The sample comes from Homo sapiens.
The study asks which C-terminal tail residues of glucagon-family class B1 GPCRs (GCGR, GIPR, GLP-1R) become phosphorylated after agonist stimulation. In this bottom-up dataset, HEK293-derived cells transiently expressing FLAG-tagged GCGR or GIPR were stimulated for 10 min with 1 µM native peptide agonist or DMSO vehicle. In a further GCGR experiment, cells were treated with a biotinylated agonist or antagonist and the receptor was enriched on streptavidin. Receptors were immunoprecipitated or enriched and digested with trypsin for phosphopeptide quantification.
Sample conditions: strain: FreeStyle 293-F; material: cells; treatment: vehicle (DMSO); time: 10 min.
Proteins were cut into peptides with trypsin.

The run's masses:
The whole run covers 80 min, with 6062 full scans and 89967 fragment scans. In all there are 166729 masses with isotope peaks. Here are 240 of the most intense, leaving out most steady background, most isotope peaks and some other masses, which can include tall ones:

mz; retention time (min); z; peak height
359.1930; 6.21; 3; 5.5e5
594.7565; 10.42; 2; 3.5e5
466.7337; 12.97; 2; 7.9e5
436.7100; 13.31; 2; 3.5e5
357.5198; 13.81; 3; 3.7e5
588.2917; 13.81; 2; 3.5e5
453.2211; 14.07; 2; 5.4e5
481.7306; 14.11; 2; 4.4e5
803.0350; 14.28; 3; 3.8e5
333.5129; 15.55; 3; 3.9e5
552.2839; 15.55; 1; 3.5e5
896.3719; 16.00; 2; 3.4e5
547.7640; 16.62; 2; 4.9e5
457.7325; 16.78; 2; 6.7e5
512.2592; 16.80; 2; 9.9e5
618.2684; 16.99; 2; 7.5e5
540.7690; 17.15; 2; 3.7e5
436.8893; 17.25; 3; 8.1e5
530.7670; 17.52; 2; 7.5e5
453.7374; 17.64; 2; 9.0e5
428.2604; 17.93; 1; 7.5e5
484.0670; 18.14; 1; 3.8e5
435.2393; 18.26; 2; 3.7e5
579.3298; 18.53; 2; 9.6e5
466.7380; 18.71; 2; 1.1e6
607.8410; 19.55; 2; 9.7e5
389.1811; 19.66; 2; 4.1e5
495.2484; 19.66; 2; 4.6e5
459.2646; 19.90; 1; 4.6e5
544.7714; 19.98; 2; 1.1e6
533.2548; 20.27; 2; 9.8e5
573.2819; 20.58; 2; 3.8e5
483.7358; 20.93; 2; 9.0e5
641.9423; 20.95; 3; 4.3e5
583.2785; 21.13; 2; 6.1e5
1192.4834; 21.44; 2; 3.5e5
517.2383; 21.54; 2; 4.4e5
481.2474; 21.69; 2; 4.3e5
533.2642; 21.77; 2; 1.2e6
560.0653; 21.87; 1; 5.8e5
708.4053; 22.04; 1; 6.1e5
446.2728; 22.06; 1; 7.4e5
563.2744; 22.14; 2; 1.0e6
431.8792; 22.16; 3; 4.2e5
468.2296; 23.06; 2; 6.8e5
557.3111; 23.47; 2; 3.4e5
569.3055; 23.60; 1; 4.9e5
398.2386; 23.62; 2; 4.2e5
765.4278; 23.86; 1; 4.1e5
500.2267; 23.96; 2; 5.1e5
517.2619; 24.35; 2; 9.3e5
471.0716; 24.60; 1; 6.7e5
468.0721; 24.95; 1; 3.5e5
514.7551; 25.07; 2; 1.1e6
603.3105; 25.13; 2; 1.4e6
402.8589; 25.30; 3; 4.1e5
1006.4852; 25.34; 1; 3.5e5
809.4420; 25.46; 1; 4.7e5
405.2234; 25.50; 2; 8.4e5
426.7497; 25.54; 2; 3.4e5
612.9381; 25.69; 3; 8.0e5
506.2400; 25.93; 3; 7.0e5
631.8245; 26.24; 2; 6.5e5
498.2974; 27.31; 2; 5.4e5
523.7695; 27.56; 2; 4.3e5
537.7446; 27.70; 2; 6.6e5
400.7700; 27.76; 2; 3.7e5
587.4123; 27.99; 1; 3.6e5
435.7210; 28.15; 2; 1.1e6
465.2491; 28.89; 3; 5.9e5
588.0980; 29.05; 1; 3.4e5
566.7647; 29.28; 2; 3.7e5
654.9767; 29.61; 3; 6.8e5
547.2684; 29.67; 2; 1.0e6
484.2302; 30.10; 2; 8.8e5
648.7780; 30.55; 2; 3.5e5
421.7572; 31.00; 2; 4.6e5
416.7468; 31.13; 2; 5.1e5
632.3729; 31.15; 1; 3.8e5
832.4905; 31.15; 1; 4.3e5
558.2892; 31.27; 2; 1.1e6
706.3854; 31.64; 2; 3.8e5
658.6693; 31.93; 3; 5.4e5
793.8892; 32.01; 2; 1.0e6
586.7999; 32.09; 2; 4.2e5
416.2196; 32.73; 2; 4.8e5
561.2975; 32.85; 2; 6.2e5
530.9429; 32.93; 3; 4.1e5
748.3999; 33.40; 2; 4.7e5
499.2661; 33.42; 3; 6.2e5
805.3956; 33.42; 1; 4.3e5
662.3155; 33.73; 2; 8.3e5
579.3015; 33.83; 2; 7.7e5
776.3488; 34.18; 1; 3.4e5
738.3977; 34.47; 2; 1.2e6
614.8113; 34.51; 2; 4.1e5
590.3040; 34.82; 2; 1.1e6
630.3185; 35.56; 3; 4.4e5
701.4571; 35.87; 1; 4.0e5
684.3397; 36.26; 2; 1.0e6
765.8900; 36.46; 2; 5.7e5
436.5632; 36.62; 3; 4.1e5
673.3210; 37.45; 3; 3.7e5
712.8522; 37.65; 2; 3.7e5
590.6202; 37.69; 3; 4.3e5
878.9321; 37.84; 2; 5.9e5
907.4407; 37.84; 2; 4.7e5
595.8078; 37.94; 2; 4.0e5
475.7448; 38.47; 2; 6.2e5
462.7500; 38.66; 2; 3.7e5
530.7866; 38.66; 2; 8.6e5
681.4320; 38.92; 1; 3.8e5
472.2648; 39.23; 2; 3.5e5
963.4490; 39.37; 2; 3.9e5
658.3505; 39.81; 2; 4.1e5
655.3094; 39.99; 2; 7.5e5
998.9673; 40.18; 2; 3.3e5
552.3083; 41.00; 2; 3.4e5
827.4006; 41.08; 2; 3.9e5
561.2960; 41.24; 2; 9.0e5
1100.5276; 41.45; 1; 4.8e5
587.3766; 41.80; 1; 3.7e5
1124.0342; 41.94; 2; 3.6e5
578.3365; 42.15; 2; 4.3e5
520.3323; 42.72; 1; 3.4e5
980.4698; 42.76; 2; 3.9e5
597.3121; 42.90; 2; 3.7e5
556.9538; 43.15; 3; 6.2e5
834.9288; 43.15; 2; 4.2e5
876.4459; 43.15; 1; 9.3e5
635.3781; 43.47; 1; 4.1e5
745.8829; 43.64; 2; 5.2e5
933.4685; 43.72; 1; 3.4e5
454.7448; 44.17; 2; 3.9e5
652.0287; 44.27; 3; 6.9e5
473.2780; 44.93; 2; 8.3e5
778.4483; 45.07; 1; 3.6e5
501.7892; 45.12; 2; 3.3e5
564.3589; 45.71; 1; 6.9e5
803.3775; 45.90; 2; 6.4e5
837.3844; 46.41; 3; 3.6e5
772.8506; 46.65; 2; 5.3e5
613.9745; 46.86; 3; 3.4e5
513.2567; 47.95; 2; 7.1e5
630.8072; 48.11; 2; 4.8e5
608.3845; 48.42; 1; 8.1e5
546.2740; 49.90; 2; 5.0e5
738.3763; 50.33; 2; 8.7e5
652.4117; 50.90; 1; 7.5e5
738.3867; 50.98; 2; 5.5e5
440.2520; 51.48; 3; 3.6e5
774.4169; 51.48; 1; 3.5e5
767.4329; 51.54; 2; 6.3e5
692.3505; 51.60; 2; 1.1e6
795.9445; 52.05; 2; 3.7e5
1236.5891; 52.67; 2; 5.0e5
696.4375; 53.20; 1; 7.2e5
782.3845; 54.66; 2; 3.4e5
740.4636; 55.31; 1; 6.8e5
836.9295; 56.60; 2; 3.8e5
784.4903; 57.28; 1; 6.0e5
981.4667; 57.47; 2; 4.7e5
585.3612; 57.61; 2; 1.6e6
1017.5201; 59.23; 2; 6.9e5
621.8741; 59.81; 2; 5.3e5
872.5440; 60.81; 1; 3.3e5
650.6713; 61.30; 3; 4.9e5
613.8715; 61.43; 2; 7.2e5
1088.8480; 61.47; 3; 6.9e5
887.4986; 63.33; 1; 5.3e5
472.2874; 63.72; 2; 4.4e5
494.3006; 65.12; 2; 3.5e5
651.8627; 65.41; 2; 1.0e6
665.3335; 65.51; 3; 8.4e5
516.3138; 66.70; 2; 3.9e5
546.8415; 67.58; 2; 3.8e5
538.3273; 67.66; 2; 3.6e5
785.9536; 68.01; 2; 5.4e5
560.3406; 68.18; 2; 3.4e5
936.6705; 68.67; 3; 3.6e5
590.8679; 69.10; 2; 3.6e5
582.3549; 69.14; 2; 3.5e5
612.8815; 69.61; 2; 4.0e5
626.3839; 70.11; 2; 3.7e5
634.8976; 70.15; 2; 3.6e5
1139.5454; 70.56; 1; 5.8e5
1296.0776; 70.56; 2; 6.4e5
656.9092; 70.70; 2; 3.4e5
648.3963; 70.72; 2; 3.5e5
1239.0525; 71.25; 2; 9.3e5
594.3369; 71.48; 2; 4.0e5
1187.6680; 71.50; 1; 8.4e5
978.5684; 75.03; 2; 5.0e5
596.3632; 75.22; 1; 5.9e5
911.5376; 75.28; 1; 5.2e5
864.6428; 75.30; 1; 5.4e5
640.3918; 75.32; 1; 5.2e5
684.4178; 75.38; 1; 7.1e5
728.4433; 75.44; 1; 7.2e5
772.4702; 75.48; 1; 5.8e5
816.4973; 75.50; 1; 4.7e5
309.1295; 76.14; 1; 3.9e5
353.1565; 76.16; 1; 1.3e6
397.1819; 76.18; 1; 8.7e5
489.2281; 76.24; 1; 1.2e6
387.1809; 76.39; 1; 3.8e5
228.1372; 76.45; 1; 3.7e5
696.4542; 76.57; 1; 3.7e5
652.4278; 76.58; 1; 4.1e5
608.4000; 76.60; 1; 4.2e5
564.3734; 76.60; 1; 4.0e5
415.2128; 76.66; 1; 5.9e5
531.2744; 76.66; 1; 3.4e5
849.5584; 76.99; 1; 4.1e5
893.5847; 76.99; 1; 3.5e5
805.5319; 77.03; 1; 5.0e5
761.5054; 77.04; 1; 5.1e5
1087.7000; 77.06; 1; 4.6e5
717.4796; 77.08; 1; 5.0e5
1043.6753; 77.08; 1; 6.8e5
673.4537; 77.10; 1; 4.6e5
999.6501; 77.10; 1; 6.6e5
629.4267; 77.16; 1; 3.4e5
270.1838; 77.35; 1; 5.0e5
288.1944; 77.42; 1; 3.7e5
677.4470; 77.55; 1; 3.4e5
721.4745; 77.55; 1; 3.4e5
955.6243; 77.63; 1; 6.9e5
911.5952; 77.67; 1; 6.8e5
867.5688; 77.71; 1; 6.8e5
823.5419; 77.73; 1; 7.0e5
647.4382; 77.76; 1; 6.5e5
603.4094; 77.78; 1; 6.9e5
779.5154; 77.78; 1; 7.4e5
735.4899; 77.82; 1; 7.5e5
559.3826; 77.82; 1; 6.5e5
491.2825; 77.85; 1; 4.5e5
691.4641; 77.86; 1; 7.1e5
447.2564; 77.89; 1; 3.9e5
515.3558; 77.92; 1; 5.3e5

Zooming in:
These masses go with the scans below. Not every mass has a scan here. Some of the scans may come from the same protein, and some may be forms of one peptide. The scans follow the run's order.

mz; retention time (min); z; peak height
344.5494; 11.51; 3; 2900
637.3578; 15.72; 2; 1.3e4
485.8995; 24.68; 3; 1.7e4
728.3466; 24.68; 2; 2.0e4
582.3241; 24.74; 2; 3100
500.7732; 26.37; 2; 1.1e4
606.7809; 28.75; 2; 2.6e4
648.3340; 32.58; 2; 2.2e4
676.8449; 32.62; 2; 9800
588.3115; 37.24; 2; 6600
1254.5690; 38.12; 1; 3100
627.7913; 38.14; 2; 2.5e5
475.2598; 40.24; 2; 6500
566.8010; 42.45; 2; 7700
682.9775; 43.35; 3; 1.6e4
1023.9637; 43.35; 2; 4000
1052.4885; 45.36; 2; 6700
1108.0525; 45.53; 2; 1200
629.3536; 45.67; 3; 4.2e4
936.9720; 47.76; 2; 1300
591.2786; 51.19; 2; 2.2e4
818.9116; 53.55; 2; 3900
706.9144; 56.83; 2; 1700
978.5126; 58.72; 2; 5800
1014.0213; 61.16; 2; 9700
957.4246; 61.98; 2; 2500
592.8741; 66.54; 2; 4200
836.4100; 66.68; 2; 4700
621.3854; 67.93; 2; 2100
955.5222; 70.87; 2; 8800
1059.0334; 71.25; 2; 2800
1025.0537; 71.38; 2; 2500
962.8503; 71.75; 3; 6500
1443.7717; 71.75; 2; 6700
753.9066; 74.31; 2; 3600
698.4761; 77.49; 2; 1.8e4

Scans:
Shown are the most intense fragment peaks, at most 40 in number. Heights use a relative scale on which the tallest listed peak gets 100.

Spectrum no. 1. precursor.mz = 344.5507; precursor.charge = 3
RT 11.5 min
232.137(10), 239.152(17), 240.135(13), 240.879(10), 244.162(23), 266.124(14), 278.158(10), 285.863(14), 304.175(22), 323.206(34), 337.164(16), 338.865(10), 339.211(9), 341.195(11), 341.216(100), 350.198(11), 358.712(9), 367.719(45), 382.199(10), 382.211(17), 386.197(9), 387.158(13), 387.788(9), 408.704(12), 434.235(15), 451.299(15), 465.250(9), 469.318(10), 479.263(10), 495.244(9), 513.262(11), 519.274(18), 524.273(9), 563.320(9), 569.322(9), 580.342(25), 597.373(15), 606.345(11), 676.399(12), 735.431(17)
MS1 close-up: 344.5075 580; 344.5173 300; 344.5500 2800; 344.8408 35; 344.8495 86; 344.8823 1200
Leading candidate: LLAHQKPPK
Match probability: 0.99
Protein: ATP-dependent 6-phosphofructokinase, liver type (PFKL, P17858)
Ions assigned: 244.162 y2 | 323.206 y3-H2O | 341.216 y3 | 367.719 y6++ | 451.299 y4-H2O | 469.318 y4 | 563.320 b5 | 580.342 y5-NH3 | 597.373 y5

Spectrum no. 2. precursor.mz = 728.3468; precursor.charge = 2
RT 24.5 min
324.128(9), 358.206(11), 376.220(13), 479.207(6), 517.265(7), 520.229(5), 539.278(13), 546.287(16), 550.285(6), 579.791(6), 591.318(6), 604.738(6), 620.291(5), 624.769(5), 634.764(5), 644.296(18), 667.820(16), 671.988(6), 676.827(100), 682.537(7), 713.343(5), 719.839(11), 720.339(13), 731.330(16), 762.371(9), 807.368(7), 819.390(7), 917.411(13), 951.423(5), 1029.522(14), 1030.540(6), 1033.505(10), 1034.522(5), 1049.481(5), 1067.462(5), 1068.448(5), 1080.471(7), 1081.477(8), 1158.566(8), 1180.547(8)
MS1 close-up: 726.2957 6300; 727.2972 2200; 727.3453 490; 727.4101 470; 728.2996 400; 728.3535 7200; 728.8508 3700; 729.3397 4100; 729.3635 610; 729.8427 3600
Leading candidate: SRAEAESWYQTK
Match probability: 0.90
Protein: Keratin, type II cytoskeletal 6A (KRT6A, P02538) (or a close relative), a common contaminant
Ions assigned: 358.206 y3-H2O | 376.220 y3 | 539.278 y4 | 644.296 b6 | 719.839 p-NH3++ | 720.339 p-NH3++ isotope | 731.330 b7 | 917.411 b8 | 1080.471 b9 | 1081.477 b9 isotope

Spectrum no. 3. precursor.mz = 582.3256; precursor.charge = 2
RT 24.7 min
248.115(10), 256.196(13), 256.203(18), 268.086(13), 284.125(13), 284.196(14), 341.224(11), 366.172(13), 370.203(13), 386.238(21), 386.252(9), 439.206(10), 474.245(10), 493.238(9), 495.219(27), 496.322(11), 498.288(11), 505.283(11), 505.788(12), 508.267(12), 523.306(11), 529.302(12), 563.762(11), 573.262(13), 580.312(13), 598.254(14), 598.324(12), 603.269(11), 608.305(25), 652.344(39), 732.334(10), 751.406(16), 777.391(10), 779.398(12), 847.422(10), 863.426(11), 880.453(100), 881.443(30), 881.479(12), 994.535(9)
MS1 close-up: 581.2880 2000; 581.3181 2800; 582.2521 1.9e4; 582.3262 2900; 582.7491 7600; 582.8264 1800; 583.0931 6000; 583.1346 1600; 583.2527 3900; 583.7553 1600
Leading candidate: (cam)-LLEVEHPAAK
Match probability: 0.60
Protein: T-complex protein 1 subunit alpha (TCP1, P17987), if the peptide is right
Ions assigned: 256.203 a2 | 284.196 b2 | 386.238 y4 | 495.219 int EVEH | 523.306 y5 | 652.344 y6 | 751.406 y7 | 863.426 y8-NH3 | 880.453 y8

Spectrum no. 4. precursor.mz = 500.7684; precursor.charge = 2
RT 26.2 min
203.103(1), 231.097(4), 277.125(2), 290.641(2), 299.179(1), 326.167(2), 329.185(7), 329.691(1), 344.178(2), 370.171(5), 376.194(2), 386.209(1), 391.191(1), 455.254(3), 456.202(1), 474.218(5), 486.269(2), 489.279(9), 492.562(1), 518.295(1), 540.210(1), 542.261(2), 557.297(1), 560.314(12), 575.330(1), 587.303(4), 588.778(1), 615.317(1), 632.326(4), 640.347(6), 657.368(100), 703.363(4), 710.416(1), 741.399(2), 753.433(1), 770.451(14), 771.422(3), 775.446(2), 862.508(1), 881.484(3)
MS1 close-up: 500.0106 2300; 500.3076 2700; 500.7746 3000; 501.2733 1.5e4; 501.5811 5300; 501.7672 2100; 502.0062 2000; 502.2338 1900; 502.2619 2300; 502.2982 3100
Leading candidate: TELPE(cam)NLK
Match probability: 0.35
Protein: Dynein axonemal heavy chain 9 (DNAH9, Q9NYC9) (or a close relative), if the peptide is right
Ions assigned: 203.103 a2 | 231.097 b2 | 326.167 b3-H2O | 329.185 y5++ | 344.178 b3 | 560.314 y4 | 640.347 y5-NH3 | 657.368 y5 | 753.433 y6-NH3 | 770.451 y6 | 881.484 y7-H2O

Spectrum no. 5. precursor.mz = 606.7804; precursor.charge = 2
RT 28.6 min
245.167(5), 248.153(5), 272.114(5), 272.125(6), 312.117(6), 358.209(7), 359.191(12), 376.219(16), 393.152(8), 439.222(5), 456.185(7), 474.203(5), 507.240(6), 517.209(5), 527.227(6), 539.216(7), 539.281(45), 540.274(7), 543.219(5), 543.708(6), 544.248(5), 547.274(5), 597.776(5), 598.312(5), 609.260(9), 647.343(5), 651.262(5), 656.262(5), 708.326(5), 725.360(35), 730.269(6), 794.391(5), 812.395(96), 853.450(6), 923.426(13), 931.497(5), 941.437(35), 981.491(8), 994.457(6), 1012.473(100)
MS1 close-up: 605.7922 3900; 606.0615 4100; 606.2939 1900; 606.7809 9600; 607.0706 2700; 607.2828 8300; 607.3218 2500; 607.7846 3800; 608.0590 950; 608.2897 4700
Leading candidate: AEAESWYQTK
Match probability: 0.99
Protein: Keratin, type II cytoskeletal 6A (KRT6A, P02538) (or a close relative), a common contaminant
Ions assigned: 272.125 b3 | 358.209 y3-H2O | 359.191 y3-NH3 | 376.219 y3 | 539.281 y4 | 597.776 p-H2O++ | 656.262 b6-H2O | 725.360 y5 | 794.391 y6-H2O | 812.395 y6 | 923.426 y7-H2O | 941.437 y7 | 994.457 y8-H2O | 1012.473 y8

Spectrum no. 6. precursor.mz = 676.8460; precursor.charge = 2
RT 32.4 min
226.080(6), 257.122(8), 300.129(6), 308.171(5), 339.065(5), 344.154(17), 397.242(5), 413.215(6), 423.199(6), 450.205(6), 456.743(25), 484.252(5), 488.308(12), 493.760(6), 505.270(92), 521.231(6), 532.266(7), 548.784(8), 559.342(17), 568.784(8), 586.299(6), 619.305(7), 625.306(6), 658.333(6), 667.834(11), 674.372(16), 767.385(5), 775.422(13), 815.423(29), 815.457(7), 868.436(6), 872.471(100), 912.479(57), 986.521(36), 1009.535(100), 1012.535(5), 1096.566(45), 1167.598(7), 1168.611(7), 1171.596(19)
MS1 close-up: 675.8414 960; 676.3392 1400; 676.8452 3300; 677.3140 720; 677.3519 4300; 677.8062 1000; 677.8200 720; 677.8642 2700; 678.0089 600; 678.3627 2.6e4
Leading candidate: (cam)-AGASPPPVSELDR
Match probability: 0.65
Protein: Transmembrane protein 160 (TMEM160, Q9NX00), if the peptide is right
Ions assigned: 257.122 b3 | 344.154 b4 | 423.199 b5-H2O | 456.743 y8++ | 505.270 y9++ | 532.266 y4 | 548.784 y10++ | 619.305 y5 | 667.834 p-H2O++ | 815.423 y7 | 912.479 y8 | 1009.535 y9 | 1096.566 y10 | 1167.598 y11

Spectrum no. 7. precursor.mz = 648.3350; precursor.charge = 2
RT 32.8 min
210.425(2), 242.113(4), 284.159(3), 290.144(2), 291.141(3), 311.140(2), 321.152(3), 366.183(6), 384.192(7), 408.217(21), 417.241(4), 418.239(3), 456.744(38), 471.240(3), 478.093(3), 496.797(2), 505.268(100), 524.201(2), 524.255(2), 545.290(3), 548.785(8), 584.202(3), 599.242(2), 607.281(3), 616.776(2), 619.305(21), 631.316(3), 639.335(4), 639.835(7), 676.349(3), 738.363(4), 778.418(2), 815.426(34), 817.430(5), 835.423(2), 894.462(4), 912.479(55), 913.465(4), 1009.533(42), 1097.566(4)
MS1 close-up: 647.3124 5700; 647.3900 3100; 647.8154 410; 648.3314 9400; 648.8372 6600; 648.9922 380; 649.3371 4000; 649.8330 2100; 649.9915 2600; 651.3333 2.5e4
Leading candidate: AGASPPPVSELDR
Match probability: 0.99
Protein: Transmembrane protein 160 (TMEM160, Q9NX00)
Ions assigned: 284.159 int PVS | 290.144 y2 | 384.192 b5 | 408.217 y7++ | 456.744 y8++ | 505.268 y9++ | 548.785 y10++ | 619.305 y5 | 639.335 p-H2O++ | 815.426 y7 | 894.462 y8-H2O | 912.479 y8 | 1009.533 y9

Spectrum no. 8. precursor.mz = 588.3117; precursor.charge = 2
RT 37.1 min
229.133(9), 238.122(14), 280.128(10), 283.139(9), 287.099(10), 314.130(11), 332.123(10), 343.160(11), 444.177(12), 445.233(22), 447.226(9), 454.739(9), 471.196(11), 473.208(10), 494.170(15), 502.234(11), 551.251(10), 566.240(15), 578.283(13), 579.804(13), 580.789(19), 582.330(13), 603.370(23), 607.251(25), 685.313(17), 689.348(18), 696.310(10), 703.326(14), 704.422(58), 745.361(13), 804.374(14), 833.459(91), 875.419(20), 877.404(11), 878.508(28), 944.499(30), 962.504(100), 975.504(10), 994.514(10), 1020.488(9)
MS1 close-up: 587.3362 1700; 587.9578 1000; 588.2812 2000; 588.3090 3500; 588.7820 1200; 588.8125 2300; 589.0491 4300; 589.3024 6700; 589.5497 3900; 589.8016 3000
Leading candidate: GGVEETTELLK
Match probability: 0.90
Protein: Aldehyde dehydrogenase family 3 member A2 (ALDH3A2, P51648)
Ions assigned: 343.160 b4 | 579.804 p-NH3++ | 603.370 y5 | 704.422 y6 | 833.459 y7 | 944.499 y8-H2O | 962.504 y8

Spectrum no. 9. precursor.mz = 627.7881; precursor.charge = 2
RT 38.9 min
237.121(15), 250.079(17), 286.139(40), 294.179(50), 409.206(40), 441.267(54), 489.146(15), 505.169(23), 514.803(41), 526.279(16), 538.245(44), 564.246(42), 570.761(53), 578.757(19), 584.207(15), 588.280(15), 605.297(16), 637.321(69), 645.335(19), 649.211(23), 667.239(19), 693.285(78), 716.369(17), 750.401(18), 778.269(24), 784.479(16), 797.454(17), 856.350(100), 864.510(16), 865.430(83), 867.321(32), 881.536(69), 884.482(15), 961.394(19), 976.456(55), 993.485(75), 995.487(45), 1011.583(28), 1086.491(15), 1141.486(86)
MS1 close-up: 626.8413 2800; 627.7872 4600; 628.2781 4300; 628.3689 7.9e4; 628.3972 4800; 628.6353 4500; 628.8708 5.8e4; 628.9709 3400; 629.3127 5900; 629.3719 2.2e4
Leading candidate: NM(ox)QDLVEDFK
Match probability: 0.85
Protein: Keratin, type II cytoskeletal 5 (KRT5, P13647) (or a close relative), a common contaminant
Ions assigned: 294.179 y2 | 409.206 y3 | 505.169 b4 | 538.245 y4 | 570.761 y9++ | 637.321 y5 | 750.401 y6 | 865.430 y7 | 961.394 b8 | 976.456 y8-NH3 | 993.485 y8

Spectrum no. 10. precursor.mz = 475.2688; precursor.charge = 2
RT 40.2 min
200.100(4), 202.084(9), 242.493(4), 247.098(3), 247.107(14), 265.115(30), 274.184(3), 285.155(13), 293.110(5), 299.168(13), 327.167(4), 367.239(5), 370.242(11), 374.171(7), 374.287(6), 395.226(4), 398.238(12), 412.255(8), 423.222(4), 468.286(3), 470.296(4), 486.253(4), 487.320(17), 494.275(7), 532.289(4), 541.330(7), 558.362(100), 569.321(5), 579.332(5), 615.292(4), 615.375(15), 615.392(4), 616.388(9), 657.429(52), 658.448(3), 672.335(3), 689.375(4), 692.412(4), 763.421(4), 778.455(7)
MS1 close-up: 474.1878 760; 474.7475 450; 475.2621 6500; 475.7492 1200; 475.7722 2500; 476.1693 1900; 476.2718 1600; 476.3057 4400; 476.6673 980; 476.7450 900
Leading candidate: EYVANLLK
Match probability: 0.65
Protein: Exportin-1 (XPO1, O14980), if the peptide is right
Ions assigned: 265.115 a2 | 285.155 int VAN | 293.110 b2 | 374.171 b3-H2O | 398.238 int VANL | 412.255 int ANLL | 470.296 y4-NH3 | 487.320 y4 | 541.330 y5-NH3 | 558.362 y5 | 657.429 y6 | 672.335 b6-H2O

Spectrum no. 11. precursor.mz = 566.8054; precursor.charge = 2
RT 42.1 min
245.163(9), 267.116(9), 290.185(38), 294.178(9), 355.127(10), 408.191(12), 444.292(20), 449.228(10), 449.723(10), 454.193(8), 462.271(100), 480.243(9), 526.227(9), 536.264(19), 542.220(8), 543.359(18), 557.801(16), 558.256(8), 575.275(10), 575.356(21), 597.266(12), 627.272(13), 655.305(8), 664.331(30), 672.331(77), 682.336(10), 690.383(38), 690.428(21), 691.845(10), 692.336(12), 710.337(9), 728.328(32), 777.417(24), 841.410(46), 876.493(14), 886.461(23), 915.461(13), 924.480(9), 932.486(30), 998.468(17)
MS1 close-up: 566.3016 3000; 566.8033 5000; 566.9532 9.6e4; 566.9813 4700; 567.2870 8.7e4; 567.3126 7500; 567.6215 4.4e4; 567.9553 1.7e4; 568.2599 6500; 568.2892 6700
Leading candidate: SLNQDIPAFK
Match probability: 0.99
Protein: Exportin-1 (XPO1, O14980)
Ions assigned: 294.178 y2 | 462.271 y4 | 557.801 p-H2O++ | 558.256 b5 | 575.356 y5 | 690.383 y6 | 915.461 y8-NH3 | 932.486 y8

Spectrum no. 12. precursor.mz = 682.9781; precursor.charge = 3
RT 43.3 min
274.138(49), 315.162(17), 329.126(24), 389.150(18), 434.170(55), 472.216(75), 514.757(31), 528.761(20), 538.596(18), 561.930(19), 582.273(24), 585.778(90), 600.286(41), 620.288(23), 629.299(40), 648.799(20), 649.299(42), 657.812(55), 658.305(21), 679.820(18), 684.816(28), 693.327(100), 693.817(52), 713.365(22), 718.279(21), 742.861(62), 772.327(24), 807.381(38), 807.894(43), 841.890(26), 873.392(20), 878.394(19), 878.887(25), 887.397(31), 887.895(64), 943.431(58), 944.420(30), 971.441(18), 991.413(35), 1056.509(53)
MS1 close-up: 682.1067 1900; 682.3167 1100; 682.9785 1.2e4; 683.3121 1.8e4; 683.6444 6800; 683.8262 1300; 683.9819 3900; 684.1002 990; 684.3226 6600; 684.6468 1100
Leading candidate: HPHDIIDDINSGAVEC(cam)PAS
Match probability: 0.99
Protein: Large ribosomal subunit protein uL11 (RPL12, P30050)
Ions assigned: 274.138 y3 | 329.126 int C(cam)PA | 389.150 int VEC(cam) | 434.170 y4 | 472.216 b8++ | 528.761 b9++ | 582.273 b5-H2O | 585.778 b10++ | 600.286 b5 | 620.288 b11-H2O++ | 629.299 b11++ | 648.799 b12-H2O++ | 649.299 b12-NH3++ | 657.812 b12++ | 684.816 b13-NH3++ | 693.327 b13++ | 713.365 b6 | 742.861 b14++ | 772.327 y8-H2O | 807.381 b15++ | 878.394 b16-H2O++ | 878.887 b16-NH3++ | 887.397 b16++ | 887.895 b16++ isotope | 943.431 b8 | 971.441 b18++ | 991.413 y10 | 1056.509 b9

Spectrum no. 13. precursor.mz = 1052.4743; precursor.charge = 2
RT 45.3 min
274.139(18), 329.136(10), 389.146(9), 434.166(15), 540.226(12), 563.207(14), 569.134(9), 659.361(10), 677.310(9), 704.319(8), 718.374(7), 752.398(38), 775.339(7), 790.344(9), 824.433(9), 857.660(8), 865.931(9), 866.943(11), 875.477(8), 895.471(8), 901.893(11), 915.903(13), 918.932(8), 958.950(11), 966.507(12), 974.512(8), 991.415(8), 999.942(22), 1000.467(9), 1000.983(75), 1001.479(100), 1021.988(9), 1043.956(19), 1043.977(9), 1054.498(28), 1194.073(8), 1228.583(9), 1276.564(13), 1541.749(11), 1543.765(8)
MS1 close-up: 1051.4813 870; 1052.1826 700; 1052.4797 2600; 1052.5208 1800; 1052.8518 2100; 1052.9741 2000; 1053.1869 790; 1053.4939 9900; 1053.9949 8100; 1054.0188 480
Leading candidate: (cam)-HPHDIIDDINSGAVEC(cam)PAS
Match probability: 0.10
Next best: HPH(cam)DIIDDINSGAVEC(cam)PAS - 0.10; H(cam)PHDIIDDINSGAVEC(cam)PAS - 0.10
Positional isomers that this scan does not fully resolve.
Protein: Large ribosomal subunit protein uL11 (RPL12, P30050), if the peptide is right
Ions assigned (first sequence): 274.139 y3 | 389.146 int VEC(cam) | 434.166 y4 | 563.207 y5 | 677.310 b12-H2O++ | 752.398 b6-H2O | 790.344 y8 | 915.903 b16++ | 991.415 y10 | 999.942 b18++ | 1000.467 b8 | 1043.956 p-NH3++ | 1541.749 b14

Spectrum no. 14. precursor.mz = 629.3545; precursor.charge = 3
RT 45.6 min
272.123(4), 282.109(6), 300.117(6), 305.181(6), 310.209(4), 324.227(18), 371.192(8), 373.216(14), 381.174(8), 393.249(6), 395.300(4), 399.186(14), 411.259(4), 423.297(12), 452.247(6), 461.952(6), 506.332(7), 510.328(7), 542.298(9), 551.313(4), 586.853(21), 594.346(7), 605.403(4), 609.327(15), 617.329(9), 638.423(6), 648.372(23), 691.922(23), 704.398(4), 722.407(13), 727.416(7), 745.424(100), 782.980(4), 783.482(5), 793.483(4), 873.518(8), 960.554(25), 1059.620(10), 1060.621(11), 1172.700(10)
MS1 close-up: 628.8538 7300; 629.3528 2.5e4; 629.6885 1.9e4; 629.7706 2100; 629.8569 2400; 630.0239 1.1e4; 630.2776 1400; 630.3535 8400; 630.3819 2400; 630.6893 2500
Leading candidate: LMARQRPVMLVGTAGTGK
Match probability: 0.60
Protein: Dynein axonemal heavy chain 9 (DNAH9, Q9NYC9), if the peptide is right
Ions assigned: 305.181 y3 | 542.298 b9++ | 648.372 b11++ | 727.416 b13++

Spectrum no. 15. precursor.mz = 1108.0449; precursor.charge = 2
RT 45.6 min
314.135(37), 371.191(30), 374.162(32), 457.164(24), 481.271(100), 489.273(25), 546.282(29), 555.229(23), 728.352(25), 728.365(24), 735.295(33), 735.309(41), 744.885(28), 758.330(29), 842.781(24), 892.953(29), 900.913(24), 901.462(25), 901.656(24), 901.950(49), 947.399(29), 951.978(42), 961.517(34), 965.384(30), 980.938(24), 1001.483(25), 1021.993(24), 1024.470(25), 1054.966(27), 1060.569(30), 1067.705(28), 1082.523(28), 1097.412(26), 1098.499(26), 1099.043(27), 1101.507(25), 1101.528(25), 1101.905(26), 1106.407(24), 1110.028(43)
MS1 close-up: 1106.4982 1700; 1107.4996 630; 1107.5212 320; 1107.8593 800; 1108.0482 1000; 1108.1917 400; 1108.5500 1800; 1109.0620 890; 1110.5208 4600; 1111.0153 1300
Leading candidate: LEATPDTPAC(cam)VVTLSGNQSVR
Match probability: 0.55
Protein: ATP-dependent 6-phosphofructokinase, liver type (PFKL, P17858), if the peptide is right
Ions assigned: 489.273 y4 | 728.352 b7 | 961.517 y9 | 1060.569 y10 | 1099.043 p-H2O++

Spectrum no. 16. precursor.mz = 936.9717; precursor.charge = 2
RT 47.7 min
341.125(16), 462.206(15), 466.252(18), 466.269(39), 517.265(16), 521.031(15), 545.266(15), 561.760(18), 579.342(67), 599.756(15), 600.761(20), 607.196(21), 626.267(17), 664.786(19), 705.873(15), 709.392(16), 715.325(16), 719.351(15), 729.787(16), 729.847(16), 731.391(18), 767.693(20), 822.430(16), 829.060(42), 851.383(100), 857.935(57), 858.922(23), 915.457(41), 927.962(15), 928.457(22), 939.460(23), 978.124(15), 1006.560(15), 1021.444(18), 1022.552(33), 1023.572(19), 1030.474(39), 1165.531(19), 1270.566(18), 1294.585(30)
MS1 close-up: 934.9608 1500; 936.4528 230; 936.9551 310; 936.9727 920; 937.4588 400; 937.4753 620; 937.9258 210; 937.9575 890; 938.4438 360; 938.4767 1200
Leading candidate: (cam)-TPPLLENSLPQC(cam)YQR
Match probability: 0.90
Protein: Zinc transporter 7 (SLC30A7, Q8NEW0)
Ions assigned: 466.269 b4 | 579.342 b5 | 626.267 y4 | 822.430 b7 | 851.383 y6 | 857.935 y14++ | 927.962 p-H2O++ | 928.457 p-NH3++ | 1022.552 b9 | 1165.531 y9 | 1294.585 y10

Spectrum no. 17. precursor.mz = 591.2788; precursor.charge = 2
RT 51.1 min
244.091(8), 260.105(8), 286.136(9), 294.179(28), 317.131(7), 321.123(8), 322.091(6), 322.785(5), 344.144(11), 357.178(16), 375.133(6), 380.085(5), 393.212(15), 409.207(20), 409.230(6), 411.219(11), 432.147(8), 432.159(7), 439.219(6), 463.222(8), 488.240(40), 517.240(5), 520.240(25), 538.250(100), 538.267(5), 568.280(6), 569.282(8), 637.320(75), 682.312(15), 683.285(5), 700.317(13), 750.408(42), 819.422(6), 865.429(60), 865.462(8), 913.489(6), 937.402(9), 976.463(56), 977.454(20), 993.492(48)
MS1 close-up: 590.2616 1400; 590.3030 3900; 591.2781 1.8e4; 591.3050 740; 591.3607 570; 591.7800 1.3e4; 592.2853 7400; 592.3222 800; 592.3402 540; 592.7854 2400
Leading candidate: GMQDLVEDFK
Match probability: 0.99
Protein: Keratin, type II cytoskeletal 6A (KRT6A, P02538) (or a close relative), a common contaminant
Ions assigned: 244.091 int QD | 260.105 int MQ | 294.179 y2 | 317.131 b3 | 344.144 int VED | 357.178 int QDL | 375.133 int MQD | 409.207 y3 | 432.159 b4 | 488.240 y8-H2O++ | 520.240 y4-H2O | 538.250 y4 | 637.320 y5 | 750.408 y6 | 865.429 y7 | 976.463 y8-NH3 | 993.492 y8

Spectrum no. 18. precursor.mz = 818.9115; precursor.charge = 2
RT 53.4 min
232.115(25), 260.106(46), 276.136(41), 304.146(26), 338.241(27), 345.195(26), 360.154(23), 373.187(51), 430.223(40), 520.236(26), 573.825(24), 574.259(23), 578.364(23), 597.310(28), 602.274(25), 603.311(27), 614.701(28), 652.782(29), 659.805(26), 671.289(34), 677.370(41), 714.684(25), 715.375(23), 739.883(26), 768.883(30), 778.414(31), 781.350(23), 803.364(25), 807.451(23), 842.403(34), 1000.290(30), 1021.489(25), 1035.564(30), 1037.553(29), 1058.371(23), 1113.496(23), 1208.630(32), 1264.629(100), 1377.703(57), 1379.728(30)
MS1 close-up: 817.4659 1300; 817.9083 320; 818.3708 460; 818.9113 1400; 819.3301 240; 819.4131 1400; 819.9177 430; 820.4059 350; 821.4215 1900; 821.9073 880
Leading candidate: C(cam)VIGGDGSLTGANLFR
Match probability: 0.40
Next best: C(cam)VIGGDGSLTGANIFR - 0.40
These differ only by I and L, which have the same mass.
Protein: ATP-dependent 6-phosphofructokinase, liver type (PFKL, P17858) (or a close relative)
Ions assigned (first sequence): 232.115 a2 | 260.106 b2 | 345.195 a3 | 373.187 b3 | 677.370 y6 | 778.414 y7 | 1035.564 y10 | 1264.629 y13 | 1377.703 y14

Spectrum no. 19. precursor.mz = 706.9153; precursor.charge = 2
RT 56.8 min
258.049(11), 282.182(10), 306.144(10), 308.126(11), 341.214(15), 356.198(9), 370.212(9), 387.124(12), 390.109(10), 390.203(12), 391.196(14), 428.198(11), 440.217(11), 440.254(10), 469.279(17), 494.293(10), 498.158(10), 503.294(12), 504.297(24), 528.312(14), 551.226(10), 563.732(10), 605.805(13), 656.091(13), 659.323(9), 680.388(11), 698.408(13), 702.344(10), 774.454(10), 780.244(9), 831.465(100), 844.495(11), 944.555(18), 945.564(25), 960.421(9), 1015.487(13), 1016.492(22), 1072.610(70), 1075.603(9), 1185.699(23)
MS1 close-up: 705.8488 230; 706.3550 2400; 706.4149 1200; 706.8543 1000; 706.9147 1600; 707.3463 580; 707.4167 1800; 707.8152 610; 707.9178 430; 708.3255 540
Leading candidate: NIIQLGGTIIGSAR
Match probability: 0.99
Protein: ATP-dependent 6-phosphofructokinase, liver type (PFKL, P17858)
Ions assigned: 341.214 b3 | 390.203 y4 | 469.279 b4 | 503.294 y5 | 698.408 p-NH3++ | 774.454 y8 | 831.465 y9 | 944.555 y10 | 1072.610 y11 | 1185.699 y12

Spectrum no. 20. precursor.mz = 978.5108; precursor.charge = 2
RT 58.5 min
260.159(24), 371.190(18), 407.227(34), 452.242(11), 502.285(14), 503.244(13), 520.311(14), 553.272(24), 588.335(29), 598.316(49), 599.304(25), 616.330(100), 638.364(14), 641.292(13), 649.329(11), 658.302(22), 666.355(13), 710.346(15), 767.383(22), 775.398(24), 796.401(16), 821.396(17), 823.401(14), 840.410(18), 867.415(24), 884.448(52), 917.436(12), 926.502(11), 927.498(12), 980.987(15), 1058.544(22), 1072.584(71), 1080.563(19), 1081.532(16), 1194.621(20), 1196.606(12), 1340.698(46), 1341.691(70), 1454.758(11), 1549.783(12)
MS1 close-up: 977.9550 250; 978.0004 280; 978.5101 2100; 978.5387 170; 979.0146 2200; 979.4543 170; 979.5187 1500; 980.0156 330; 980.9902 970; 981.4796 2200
Leading candidate: ISTSLNPGNPVNNQIFLQ
Match probability: 0.90
Protein: Exportin-1 (XPO1, O14980)
Ions assigned: 260.159 y2 | 371.190 b4-H2O | 407.227 y3 | 502.285 b5 | 520.311 y4 | 553.272 int PVNNQ | 588.335 a6 | 598.316 b6-H2O | 599.304 b6-NH3 | 616.330 b6 | 666.355 int PVNNQI | 867.415 b9-NH3 | 884.448 b9 | 1072.584 y9 | 1080.563 b11 | 1194.621 b12 | 1340.698 y12 | 1341.691 y12 isotope | 1454.758 y13 | 1549.783 b15

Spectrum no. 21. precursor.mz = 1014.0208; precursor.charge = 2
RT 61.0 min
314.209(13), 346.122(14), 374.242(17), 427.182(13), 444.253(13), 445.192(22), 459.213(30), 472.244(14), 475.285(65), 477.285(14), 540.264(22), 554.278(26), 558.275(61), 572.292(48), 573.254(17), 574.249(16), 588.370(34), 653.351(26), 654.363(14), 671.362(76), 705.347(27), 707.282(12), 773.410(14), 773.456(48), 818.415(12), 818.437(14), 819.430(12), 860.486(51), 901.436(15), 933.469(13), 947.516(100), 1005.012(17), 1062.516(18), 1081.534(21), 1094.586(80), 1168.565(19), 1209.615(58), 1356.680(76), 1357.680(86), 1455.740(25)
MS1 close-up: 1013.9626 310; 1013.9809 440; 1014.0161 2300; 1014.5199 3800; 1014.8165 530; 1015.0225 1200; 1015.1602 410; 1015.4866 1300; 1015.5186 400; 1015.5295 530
Leading candidate: LLSEEVFDFSSGQITQVK
Match probability: 0.99
Protein: Exportin-1 (XPO1, O14980)
Ions assigned: 314.209 b3 | 374.242 y3 | 445.192 int SEEV | 459.213 int LSEE | 475.285 y4 | 554.278 b5-H2O | 572.292 b5 | 588.370 y5 | 653.351 b6-H2O | 671.362 b6 | 773.456 y7 | 818.437 b7 | 860.486 y8 | 933.469 b8 | 947.516 y9 | 1005.012 p-H2O++ | 1062.516 b9-H2O | 1094.586 y10 | 1209.615 y11 | 1356.680 y12 | 1357.680 y12 isotope | 1455.740 y13

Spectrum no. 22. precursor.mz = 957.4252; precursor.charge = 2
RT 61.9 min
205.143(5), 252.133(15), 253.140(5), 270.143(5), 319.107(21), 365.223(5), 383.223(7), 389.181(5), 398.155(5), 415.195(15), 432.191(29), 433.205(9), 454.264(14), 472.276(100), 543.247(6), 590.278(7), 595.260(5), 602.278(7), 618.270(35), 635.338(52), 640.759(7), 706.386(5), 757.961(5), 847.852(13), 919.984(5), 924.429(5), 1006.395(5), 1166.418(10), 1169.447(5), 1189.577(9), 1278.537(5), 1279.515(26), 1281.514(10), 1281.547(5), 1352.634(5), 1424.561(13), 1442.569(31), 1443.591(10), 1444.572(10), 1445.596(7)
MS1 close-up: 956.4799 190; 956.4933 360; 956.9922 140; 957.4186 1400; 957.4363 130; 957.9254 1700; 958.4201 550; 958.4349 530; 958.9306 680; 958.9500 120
Leading candidate: C(cam)SAIWSEDGC(cam)IYPATIA
Match probability: 0.90
Protein: Survival motor neuron protein (SMN1, Q16637)
Ions assigned: 252.133 int PAT-H2O | 270.143 int PAT | 319.107 b3 | 432.191 b4 | 433.205 int YPAT | 454.264 y5-H2O | 472.276 y5 | 590.278 a5 | 618.270 b5 | 635.338 y6 | 1006.395 b9 | 1166.418 b10 | 1279.515 b11 | 1424.561 b12-H2O | 1442.569 b12

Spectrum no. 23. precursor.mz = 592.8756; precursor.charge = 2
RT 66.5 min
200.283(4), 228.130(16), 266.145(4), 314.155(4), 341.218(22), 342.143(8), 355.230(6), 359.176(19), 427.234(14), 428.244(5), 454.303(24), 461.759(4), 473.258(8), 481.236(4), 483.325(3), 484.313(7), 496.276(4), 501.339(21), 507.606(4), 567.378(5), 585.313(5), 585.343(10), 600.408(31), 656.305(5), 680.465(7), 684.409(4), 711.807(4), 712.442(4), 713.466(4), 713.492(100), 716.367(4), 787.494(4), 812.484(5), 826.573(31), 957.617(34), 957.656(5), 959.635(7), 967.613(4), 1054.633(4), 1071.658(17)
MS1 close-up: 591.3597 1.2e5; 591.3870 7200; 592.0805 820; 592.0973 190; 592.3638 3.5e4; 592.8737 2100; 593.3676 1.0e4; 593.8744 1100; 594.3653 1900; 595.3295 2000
Leading candidate: LNMILVQILK
Match probability: 0.99
Protein: Exportin-1 (XPO1, O14980)
Ions assigned: 341.218 int LVQ | 359.176 b3 | 454.303 int ILVQ | 483.325 y4-H2O | 484.313 y4-NH3 | 501.339 y4 | 585.343 b5 | 600.408 y5 | 684.409 b6 | 713.492 y6 | 826.573 y7 | 957.617 y8 | 1054.633 y9-NH3 | 1071.658 y9

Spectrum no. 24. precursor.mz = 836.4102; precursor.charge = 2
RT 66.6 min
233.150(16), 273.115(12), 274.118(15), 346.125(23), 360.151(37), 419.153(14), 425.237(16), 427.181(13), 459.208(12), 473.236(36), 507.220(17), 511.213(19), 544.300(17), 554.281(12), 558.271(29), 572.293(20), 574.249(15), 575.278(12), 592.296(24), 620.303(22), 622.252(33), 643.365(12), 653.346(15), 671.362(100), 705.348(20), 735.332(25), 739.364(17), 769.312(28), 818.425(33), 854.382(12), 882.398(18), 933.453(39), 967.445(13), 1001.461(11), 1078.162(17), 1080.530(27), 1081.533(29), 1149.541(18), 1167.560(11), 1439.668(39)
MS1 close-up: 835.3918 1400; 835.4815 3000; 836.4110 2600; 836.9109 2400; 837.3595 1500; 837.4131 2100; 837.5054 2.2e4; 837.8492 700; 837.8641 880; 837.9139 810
Relative to scan 21, the neutral mass is about 355.22 Da lighter. Shared peaks include that scan's b5, b6, b7 and b8. Moved by the same mass: that scan's y5 to 233.150 (y2 here), y9 to 592.296 (y6 here), y10 to 739.364 (y7 here), y11 to 854.382 (y8 here), y12 to 1001.461 (y9 here).
Leading candidate: LLSEEVFDFSSGQIT
Match probability: 0.99
Protein: Exportin-1 (XPO1, O14980)
Ions assigned: 233.150 y2 | 346.125 int SEE | 360.151 int SSGQ | 425.237 b4-H2O | 459.208 int LSEE | 544.300 a5 | 554.281 b5-H2O | 572.293 b5 | 592.296 y6 | 643.365 a6 | 653.346 b6-H2O | 671.362 b6 | 739.364 y7 | 818.425 b7 | 854.382 y8 | 933.453 b8 | 1001.461 y9 | 1080.530 b9 | 1081.533 b9 isotope | 1149.541 b10-H2O | 1167.560 b10 | 1439.668 b13

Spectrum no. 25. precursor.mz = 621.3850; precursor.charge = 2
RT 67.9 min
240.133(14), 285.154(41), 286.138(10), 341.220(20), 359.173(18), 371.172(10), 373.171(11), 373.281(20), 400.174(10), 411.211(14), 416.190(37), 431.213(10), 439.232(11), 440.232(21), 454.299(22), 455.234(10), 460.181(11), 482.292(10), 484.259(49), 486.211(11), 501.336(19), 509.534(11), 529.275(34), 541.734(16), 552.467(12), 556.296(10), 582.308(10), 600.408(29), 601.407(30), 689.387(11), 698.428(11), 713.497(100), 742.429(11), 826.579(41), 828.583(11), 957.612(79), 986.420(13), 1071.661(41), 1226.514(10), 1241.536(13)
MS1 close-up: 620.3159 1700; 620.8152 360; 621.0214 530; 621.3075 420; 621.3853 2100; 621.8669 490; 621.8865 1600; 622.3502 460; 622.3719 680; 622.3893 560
Relative to scan 23, this peptide measures about 57.02 Da heavier. The peaks in common include scan 23's y4, y5, y6, y7, y8 and y9. Shifted by that mass: that scan's b3 to 416.190.
Leading candidate: (cam)-LNMILVQILK
Match probability: 0.90
Protein: Exportin-1 (XPO1, O14980)
Ions assigned: 285.154 b2 | 341.220 int LVQ | 359.173 int NMI | 373.281 y3 | 416.190 b3 | 454.299 int ILVQ | 501.336 y4 | 529.275 b4 | 600.408 y5 | 713.497 y6 | 826.579 y7 | 957.612 y8 | 1071.661 y9

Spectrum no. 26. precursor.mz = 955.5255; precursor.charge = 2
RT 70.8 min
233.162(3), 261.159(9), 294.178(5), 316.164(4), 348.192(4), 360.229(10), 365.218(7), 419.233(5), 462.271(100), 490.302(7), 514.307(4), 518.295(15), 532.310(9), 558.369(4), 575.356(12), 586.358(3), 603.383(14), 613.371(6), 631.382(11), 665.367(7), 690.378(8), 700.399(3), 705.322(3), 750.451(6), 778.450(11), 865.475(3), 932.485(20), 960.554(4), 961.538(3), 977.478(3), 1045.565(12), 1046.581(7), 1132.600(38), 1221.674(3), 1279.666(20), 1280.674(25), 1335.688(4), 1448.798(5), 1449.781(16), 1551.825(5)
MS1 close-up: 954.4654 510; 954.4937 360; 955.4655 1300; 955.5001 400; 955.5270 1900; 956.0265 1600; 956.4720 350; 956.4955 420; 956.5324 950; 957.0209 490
Relative to scan 11, the neutral mass is about 777.44 Da heavier. Shared peaks include scan 11's y2, y4, y5, y6 and y8. Shifted by that mass: scan 11's b5 to 1335.688 (b12 here).
Leading candidate: LFVTGLFSLNQDIPAFK
Match probability: 0.99
Protein: Exportin-1 (XPO1, O14980)
Ions assigned: 233.162 a2 | 261.159 b2 | 294.178 y2 | 316.164 int PAF | 348.192 y3-NH3 | 360.229 b3 | 365.218 y3 | 462.271 y4 | 490.302 a5 | 518.295 b5 | 575.356 y5 | 603.383 a6 | 613.371 b6-H2O | 631.382 b6 | 690.378 y6 | 750.451 a7 | 778.450 b7 | 865.475 b8 | 932.485 y8 | 960.554 b9-H2O | 1045.565 y9 | 1132.600 y10 | 1279.666 y11 | 1280.674 y11 isotope | 1335.688 b12 | 1448.798 b13 | 1449.781 y13

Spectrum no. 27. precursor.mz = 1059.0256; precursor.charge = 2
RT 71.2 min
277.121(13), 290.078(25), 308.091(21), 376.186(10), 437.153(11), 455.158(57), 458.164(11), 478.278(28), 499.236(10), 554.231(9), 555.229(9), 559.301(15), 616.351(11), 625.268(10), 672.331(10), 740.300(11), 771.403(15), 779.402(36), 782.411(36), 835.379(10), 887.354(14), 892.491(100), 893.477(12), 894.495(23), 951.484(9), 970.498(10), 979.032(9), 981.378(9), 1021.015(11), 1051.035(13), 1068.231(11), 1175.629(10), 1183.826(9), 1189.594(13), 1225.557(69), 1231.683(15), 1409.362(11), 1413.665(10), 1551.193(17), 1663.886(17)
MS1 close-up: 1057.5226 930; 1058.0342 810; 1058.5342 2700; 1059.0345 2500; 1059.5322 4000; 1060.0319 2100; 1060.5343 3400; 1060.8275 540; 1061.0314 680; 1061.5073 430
Leading candidate: LGGHITAEIPQIFDAVFEC(cam)
Match probability: 0.99
Protein: Exportin-1 (XPO1, O14980)
Ions assigned: 290.078 y2-H2O | 308.091 y2 | 376.186 int IFD | 437.153 y3-H2O | 455.158 y3 | 478.278 b5 | 554.231 y4 | 559.301 b11++ | 625.268 y5 | 672.331 int PQIFDA | 740.300 y6 | 779.402 b8 | 782.411 b15++ | 887.354 y7 | 892.491 b9 | 1225.557 y10

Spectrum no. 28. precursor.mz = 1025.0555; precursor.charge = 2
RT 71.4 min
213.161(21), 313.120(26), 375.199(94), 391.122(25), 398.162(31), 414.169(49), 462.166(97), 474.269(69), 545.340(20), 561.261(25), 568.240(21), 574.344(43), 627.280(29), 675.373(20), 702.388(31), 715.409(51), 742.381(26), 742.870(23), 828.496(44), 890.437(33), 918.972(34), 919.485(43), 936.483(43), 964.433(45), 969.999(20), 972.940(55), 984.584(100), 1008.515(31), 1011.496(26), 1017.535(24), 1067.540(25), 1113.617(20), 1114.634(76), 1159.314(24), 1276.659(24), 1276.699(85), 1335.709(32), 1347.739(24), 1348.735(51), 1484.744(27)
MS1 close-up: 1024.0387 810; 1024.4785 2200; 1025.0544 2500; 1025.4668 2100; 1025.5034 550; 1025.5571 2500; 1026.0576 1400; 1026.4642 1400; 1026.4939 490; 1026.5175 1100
Leading candidate: LVVGGFEAYEGVLQLVEAR
Match probability: 0.99
Protein: ATP-dependent 6-phosphofructokinase, liver type (PFKL, P17858)
Ions assigned: 213.161 b2 | 375.199 y3 | 474.269 y4 | 702.388 b7 | 715.409 y6 | 828.496 y7 | 918.972 y17++ | 936.483 b9 | 984.584 y9 | 1113.617 y10 | 1276.699 y11 | 1347.739 y12

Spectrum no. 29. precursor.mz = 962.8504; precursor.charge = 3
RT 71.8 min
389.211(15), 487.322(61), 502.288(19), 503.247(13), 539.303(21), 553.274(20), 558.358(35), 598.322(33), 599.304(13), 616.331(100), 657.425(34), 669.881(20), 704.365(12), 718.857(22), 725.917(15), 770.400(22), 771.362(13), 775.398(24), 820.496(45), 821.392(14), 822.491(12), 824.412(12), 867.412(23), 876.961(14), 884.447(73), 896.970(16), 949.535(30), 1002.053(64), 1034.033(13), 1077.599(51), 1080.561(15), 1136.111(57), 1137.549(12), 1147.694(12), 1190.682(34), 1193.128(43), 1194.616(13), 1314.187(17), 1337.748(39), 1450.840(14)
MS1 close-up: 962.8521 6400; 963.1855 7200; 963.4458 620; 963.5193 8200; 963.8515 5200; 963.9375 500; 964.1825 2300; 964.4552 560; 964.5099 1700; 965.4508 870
Against scan 20, this peptide measures about 930.52 Da heavier. Recurring here: that scan's b5, b6, b9, b11 and b12. Moved by the same mass: that scan's y2 to 1190.682 (y10 here), y3 to 1337.748 (y11 here), y4 to 1450.840 (y12 here).
Leading candidate: ISTSLNPGNPVNNQIFLQEYVANLLK
Match probability: 0.99
Protein: Exportin-1 (XPO1, O14980)
Ions assigned: 487.322 y4 | 502.288 b5 | 539.303 y9++ | 553.274 int PVNNQ | 558.358 y5 | 598.322 b6-H2O | 599.304 b6-NH3 | 616.331 b6 | 657.425 y6 | 725.917 y12++ | 770.400 b8 | 820.496 y7 | 867.412 b9-NH3 | 884.447 b9 | 949.535 y8 | 1002.053 y17++ | 1077.599 y9 | 1080.561 b11 | 1136.111 y20++ | 1190.682 y10 | 1193.128 y21++ | 1194.616 b12 | 1337.748 y11 | 1450.840 y12

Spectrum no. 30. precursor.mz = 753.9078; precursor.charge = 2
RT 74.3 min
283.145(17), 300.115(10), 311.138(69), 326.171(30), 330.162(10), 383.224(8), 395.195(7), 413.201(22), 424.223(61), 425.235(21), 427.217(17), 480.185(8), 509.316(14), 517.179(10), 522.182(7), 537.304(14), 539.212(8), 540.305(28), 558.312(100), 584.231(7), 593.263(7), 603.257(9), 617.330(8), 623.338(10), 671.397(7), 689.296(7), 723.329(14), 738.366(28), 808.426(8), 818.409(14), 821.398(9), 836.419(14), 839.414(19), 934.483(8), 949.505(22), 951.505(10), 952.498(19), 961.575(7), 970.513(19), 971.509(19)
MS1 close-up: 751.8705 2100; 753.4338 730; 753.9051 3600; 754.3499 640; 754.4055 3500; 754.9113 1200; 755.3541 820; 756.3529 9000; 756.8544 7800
Leading candidate: YFILPDSLPLDTL
Match probability: 0.90
Protein: Small nuclear ribonucleoprotein Sm D1 (SNRPD1, P62314)
Ions assigned: 283.145 a2 | 311.138 b2 | 326.171 int LPD | 330.162 y3-H2O | 413.201 int LPDS | 424.223 b3 | 427.217 int PLDT | 509.316 a4 | 537.304 b4 | 540.305 y5-H2O | 558.312 y5 | 623.338 int PDSLPL | 671.397 y6 | 808.426 a7 | 818.409 b7-H2O | 836.419 b7 | 949.505 b8 | 952.498 y9-H2O | 970.513 y9 | 971.509 y9 isotope

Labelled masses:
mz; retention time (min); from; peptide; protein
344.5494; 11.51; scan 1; LLAHQKPPK; PFKL
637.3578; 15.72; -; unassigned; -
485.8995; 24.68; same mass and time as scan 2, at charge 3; SRAEAESWYQTK; KRT6A (or a close relative), a contaminant
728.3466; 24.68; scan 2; SRAEAESWYQTK; KRT6A (or a close relative), a contaminant
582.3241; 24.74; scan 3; (cam)-LLEVEHPAAK (uncertain); TCP1, if the peptide is right
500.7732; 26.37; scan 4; TELPE(cam)NLK (only a guess); DNAH9 (or a close relative), if the peptide is right
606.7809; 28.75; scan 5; AEAESWYQTK; KRT6A (or a close relative), a contaminant
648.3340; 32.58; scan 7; AGASPPPVSELDR; TMEM160
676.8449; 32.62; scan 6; (cam)-AGASPPPVSELDR (uncertain); TMEM160, if the peptide is right
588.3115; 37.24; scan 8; GGVEETTELLK; ALDH3A2
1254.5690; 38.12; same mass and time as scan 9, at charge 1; NM(ox)QDLVEDFK; KRT5 (or a close relative), a contaminant
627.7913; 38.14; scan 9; NM(ox)QDLVEDFK; KRT5 (or a close relative), a contaminant
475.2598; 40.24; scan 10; EYVANLLK (uncertain); XPO1, if the peptide is right
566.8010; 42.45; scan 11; SLNQDIPAFK; XPO1
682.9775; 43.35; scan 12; HPHDIIDDINSGAVEC(cam)PAS; RPL12
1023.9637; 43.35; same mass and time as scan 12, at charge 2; HPHDIIDDINSGAVEC(cam)PAS; RPL12
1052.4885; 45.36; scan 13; (cam)-HPHDIIDDINSGAVEC(cam)PAS (only a guess); RPL12, if the peptide is right
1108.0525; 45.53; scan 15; LEATPDTPAC(cam)VVTLSGNQSVR (uncertain); PFKL, if the peptide is right
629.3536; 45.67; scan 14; LMARQRPVMLVGTAGTGK (uncertain); DNAH9, if the peptide is right
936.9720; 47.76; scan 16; (cam)-TPPLLENSLPQC(cam)YQR; SLC30A7
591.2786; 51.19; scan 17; GMQDLVEDFK; KRT6A (or a close relative), a contaminant
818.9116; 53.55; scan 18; C(cam)VIGGDGSLTGANLFR (I or L uncertain); PFKL (or a close relative)
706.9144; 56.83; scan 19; NIIQLGGTIIGSAR; PFKL
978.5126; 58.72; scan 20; ISTSLNPGNPVNNQIFLQ; XPO1
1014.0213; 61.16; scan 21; LLSEEVFDFSSGQITQVK; XPO1
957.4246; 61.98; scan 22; C(cam)SAIWSEDGC(cam)IYPATIA; SMN1
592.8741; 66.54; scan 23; LNMILVQILK; XPO1
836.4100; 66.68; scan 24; LLSEEVFDFSSGQIT; XPO1
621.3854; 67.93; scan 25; (cam)-LNMILVQILK; XPO1
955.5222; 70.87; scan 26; LFVTGLFSLNQDIPAFK; XPO1
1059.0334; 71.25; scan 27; LGGHITAEIPQIFDAVFEC(cam); XPO1
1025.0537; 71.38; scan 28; LVVGGFEAYEGVLQLVEAR; PFKL
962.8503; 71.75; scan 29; ISTSLNPGNPVNNQIFLQEYVANLLK; XPO1
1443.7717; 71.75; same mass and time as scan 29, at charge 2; ISTSLNPGNPVNNQIFLQEYVANLLK; XPO1
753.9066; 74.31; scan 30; YFILPDSLPLDTL; SNRPD1
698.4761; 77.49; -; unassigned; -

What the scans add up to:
- Scans 1, 18, 19 and 28: 4 peptides of ATP-dependent 6-phosphofructokinase, liver type (PFKL, P17858). These scans cover residues 75-88, 114-129, 387-395 and 493-511 of its 780 residues. 1 of the peptides could also come from a close relative. Scan 15 may belong here too.
- Scans 2, 5 and 17: 3 peptides of Keratin, type II cytoskeletal 6A (KRT6A, P02538), a common contaminant. These scans cover residues 241-250 and 348-359 of its 564 residues. 2 of the peptides could also come from a close relative.
- Scans 11, 20, 21, 23, 24, 25, 26, 27 and 29: 8 peptides of Exportin-1 (XPO1, O14980). These scans cover residues 130-139, 173-190, 811-829, 958-983 and 996-1012 of its 1071 residues. Scan 10 may belong here too.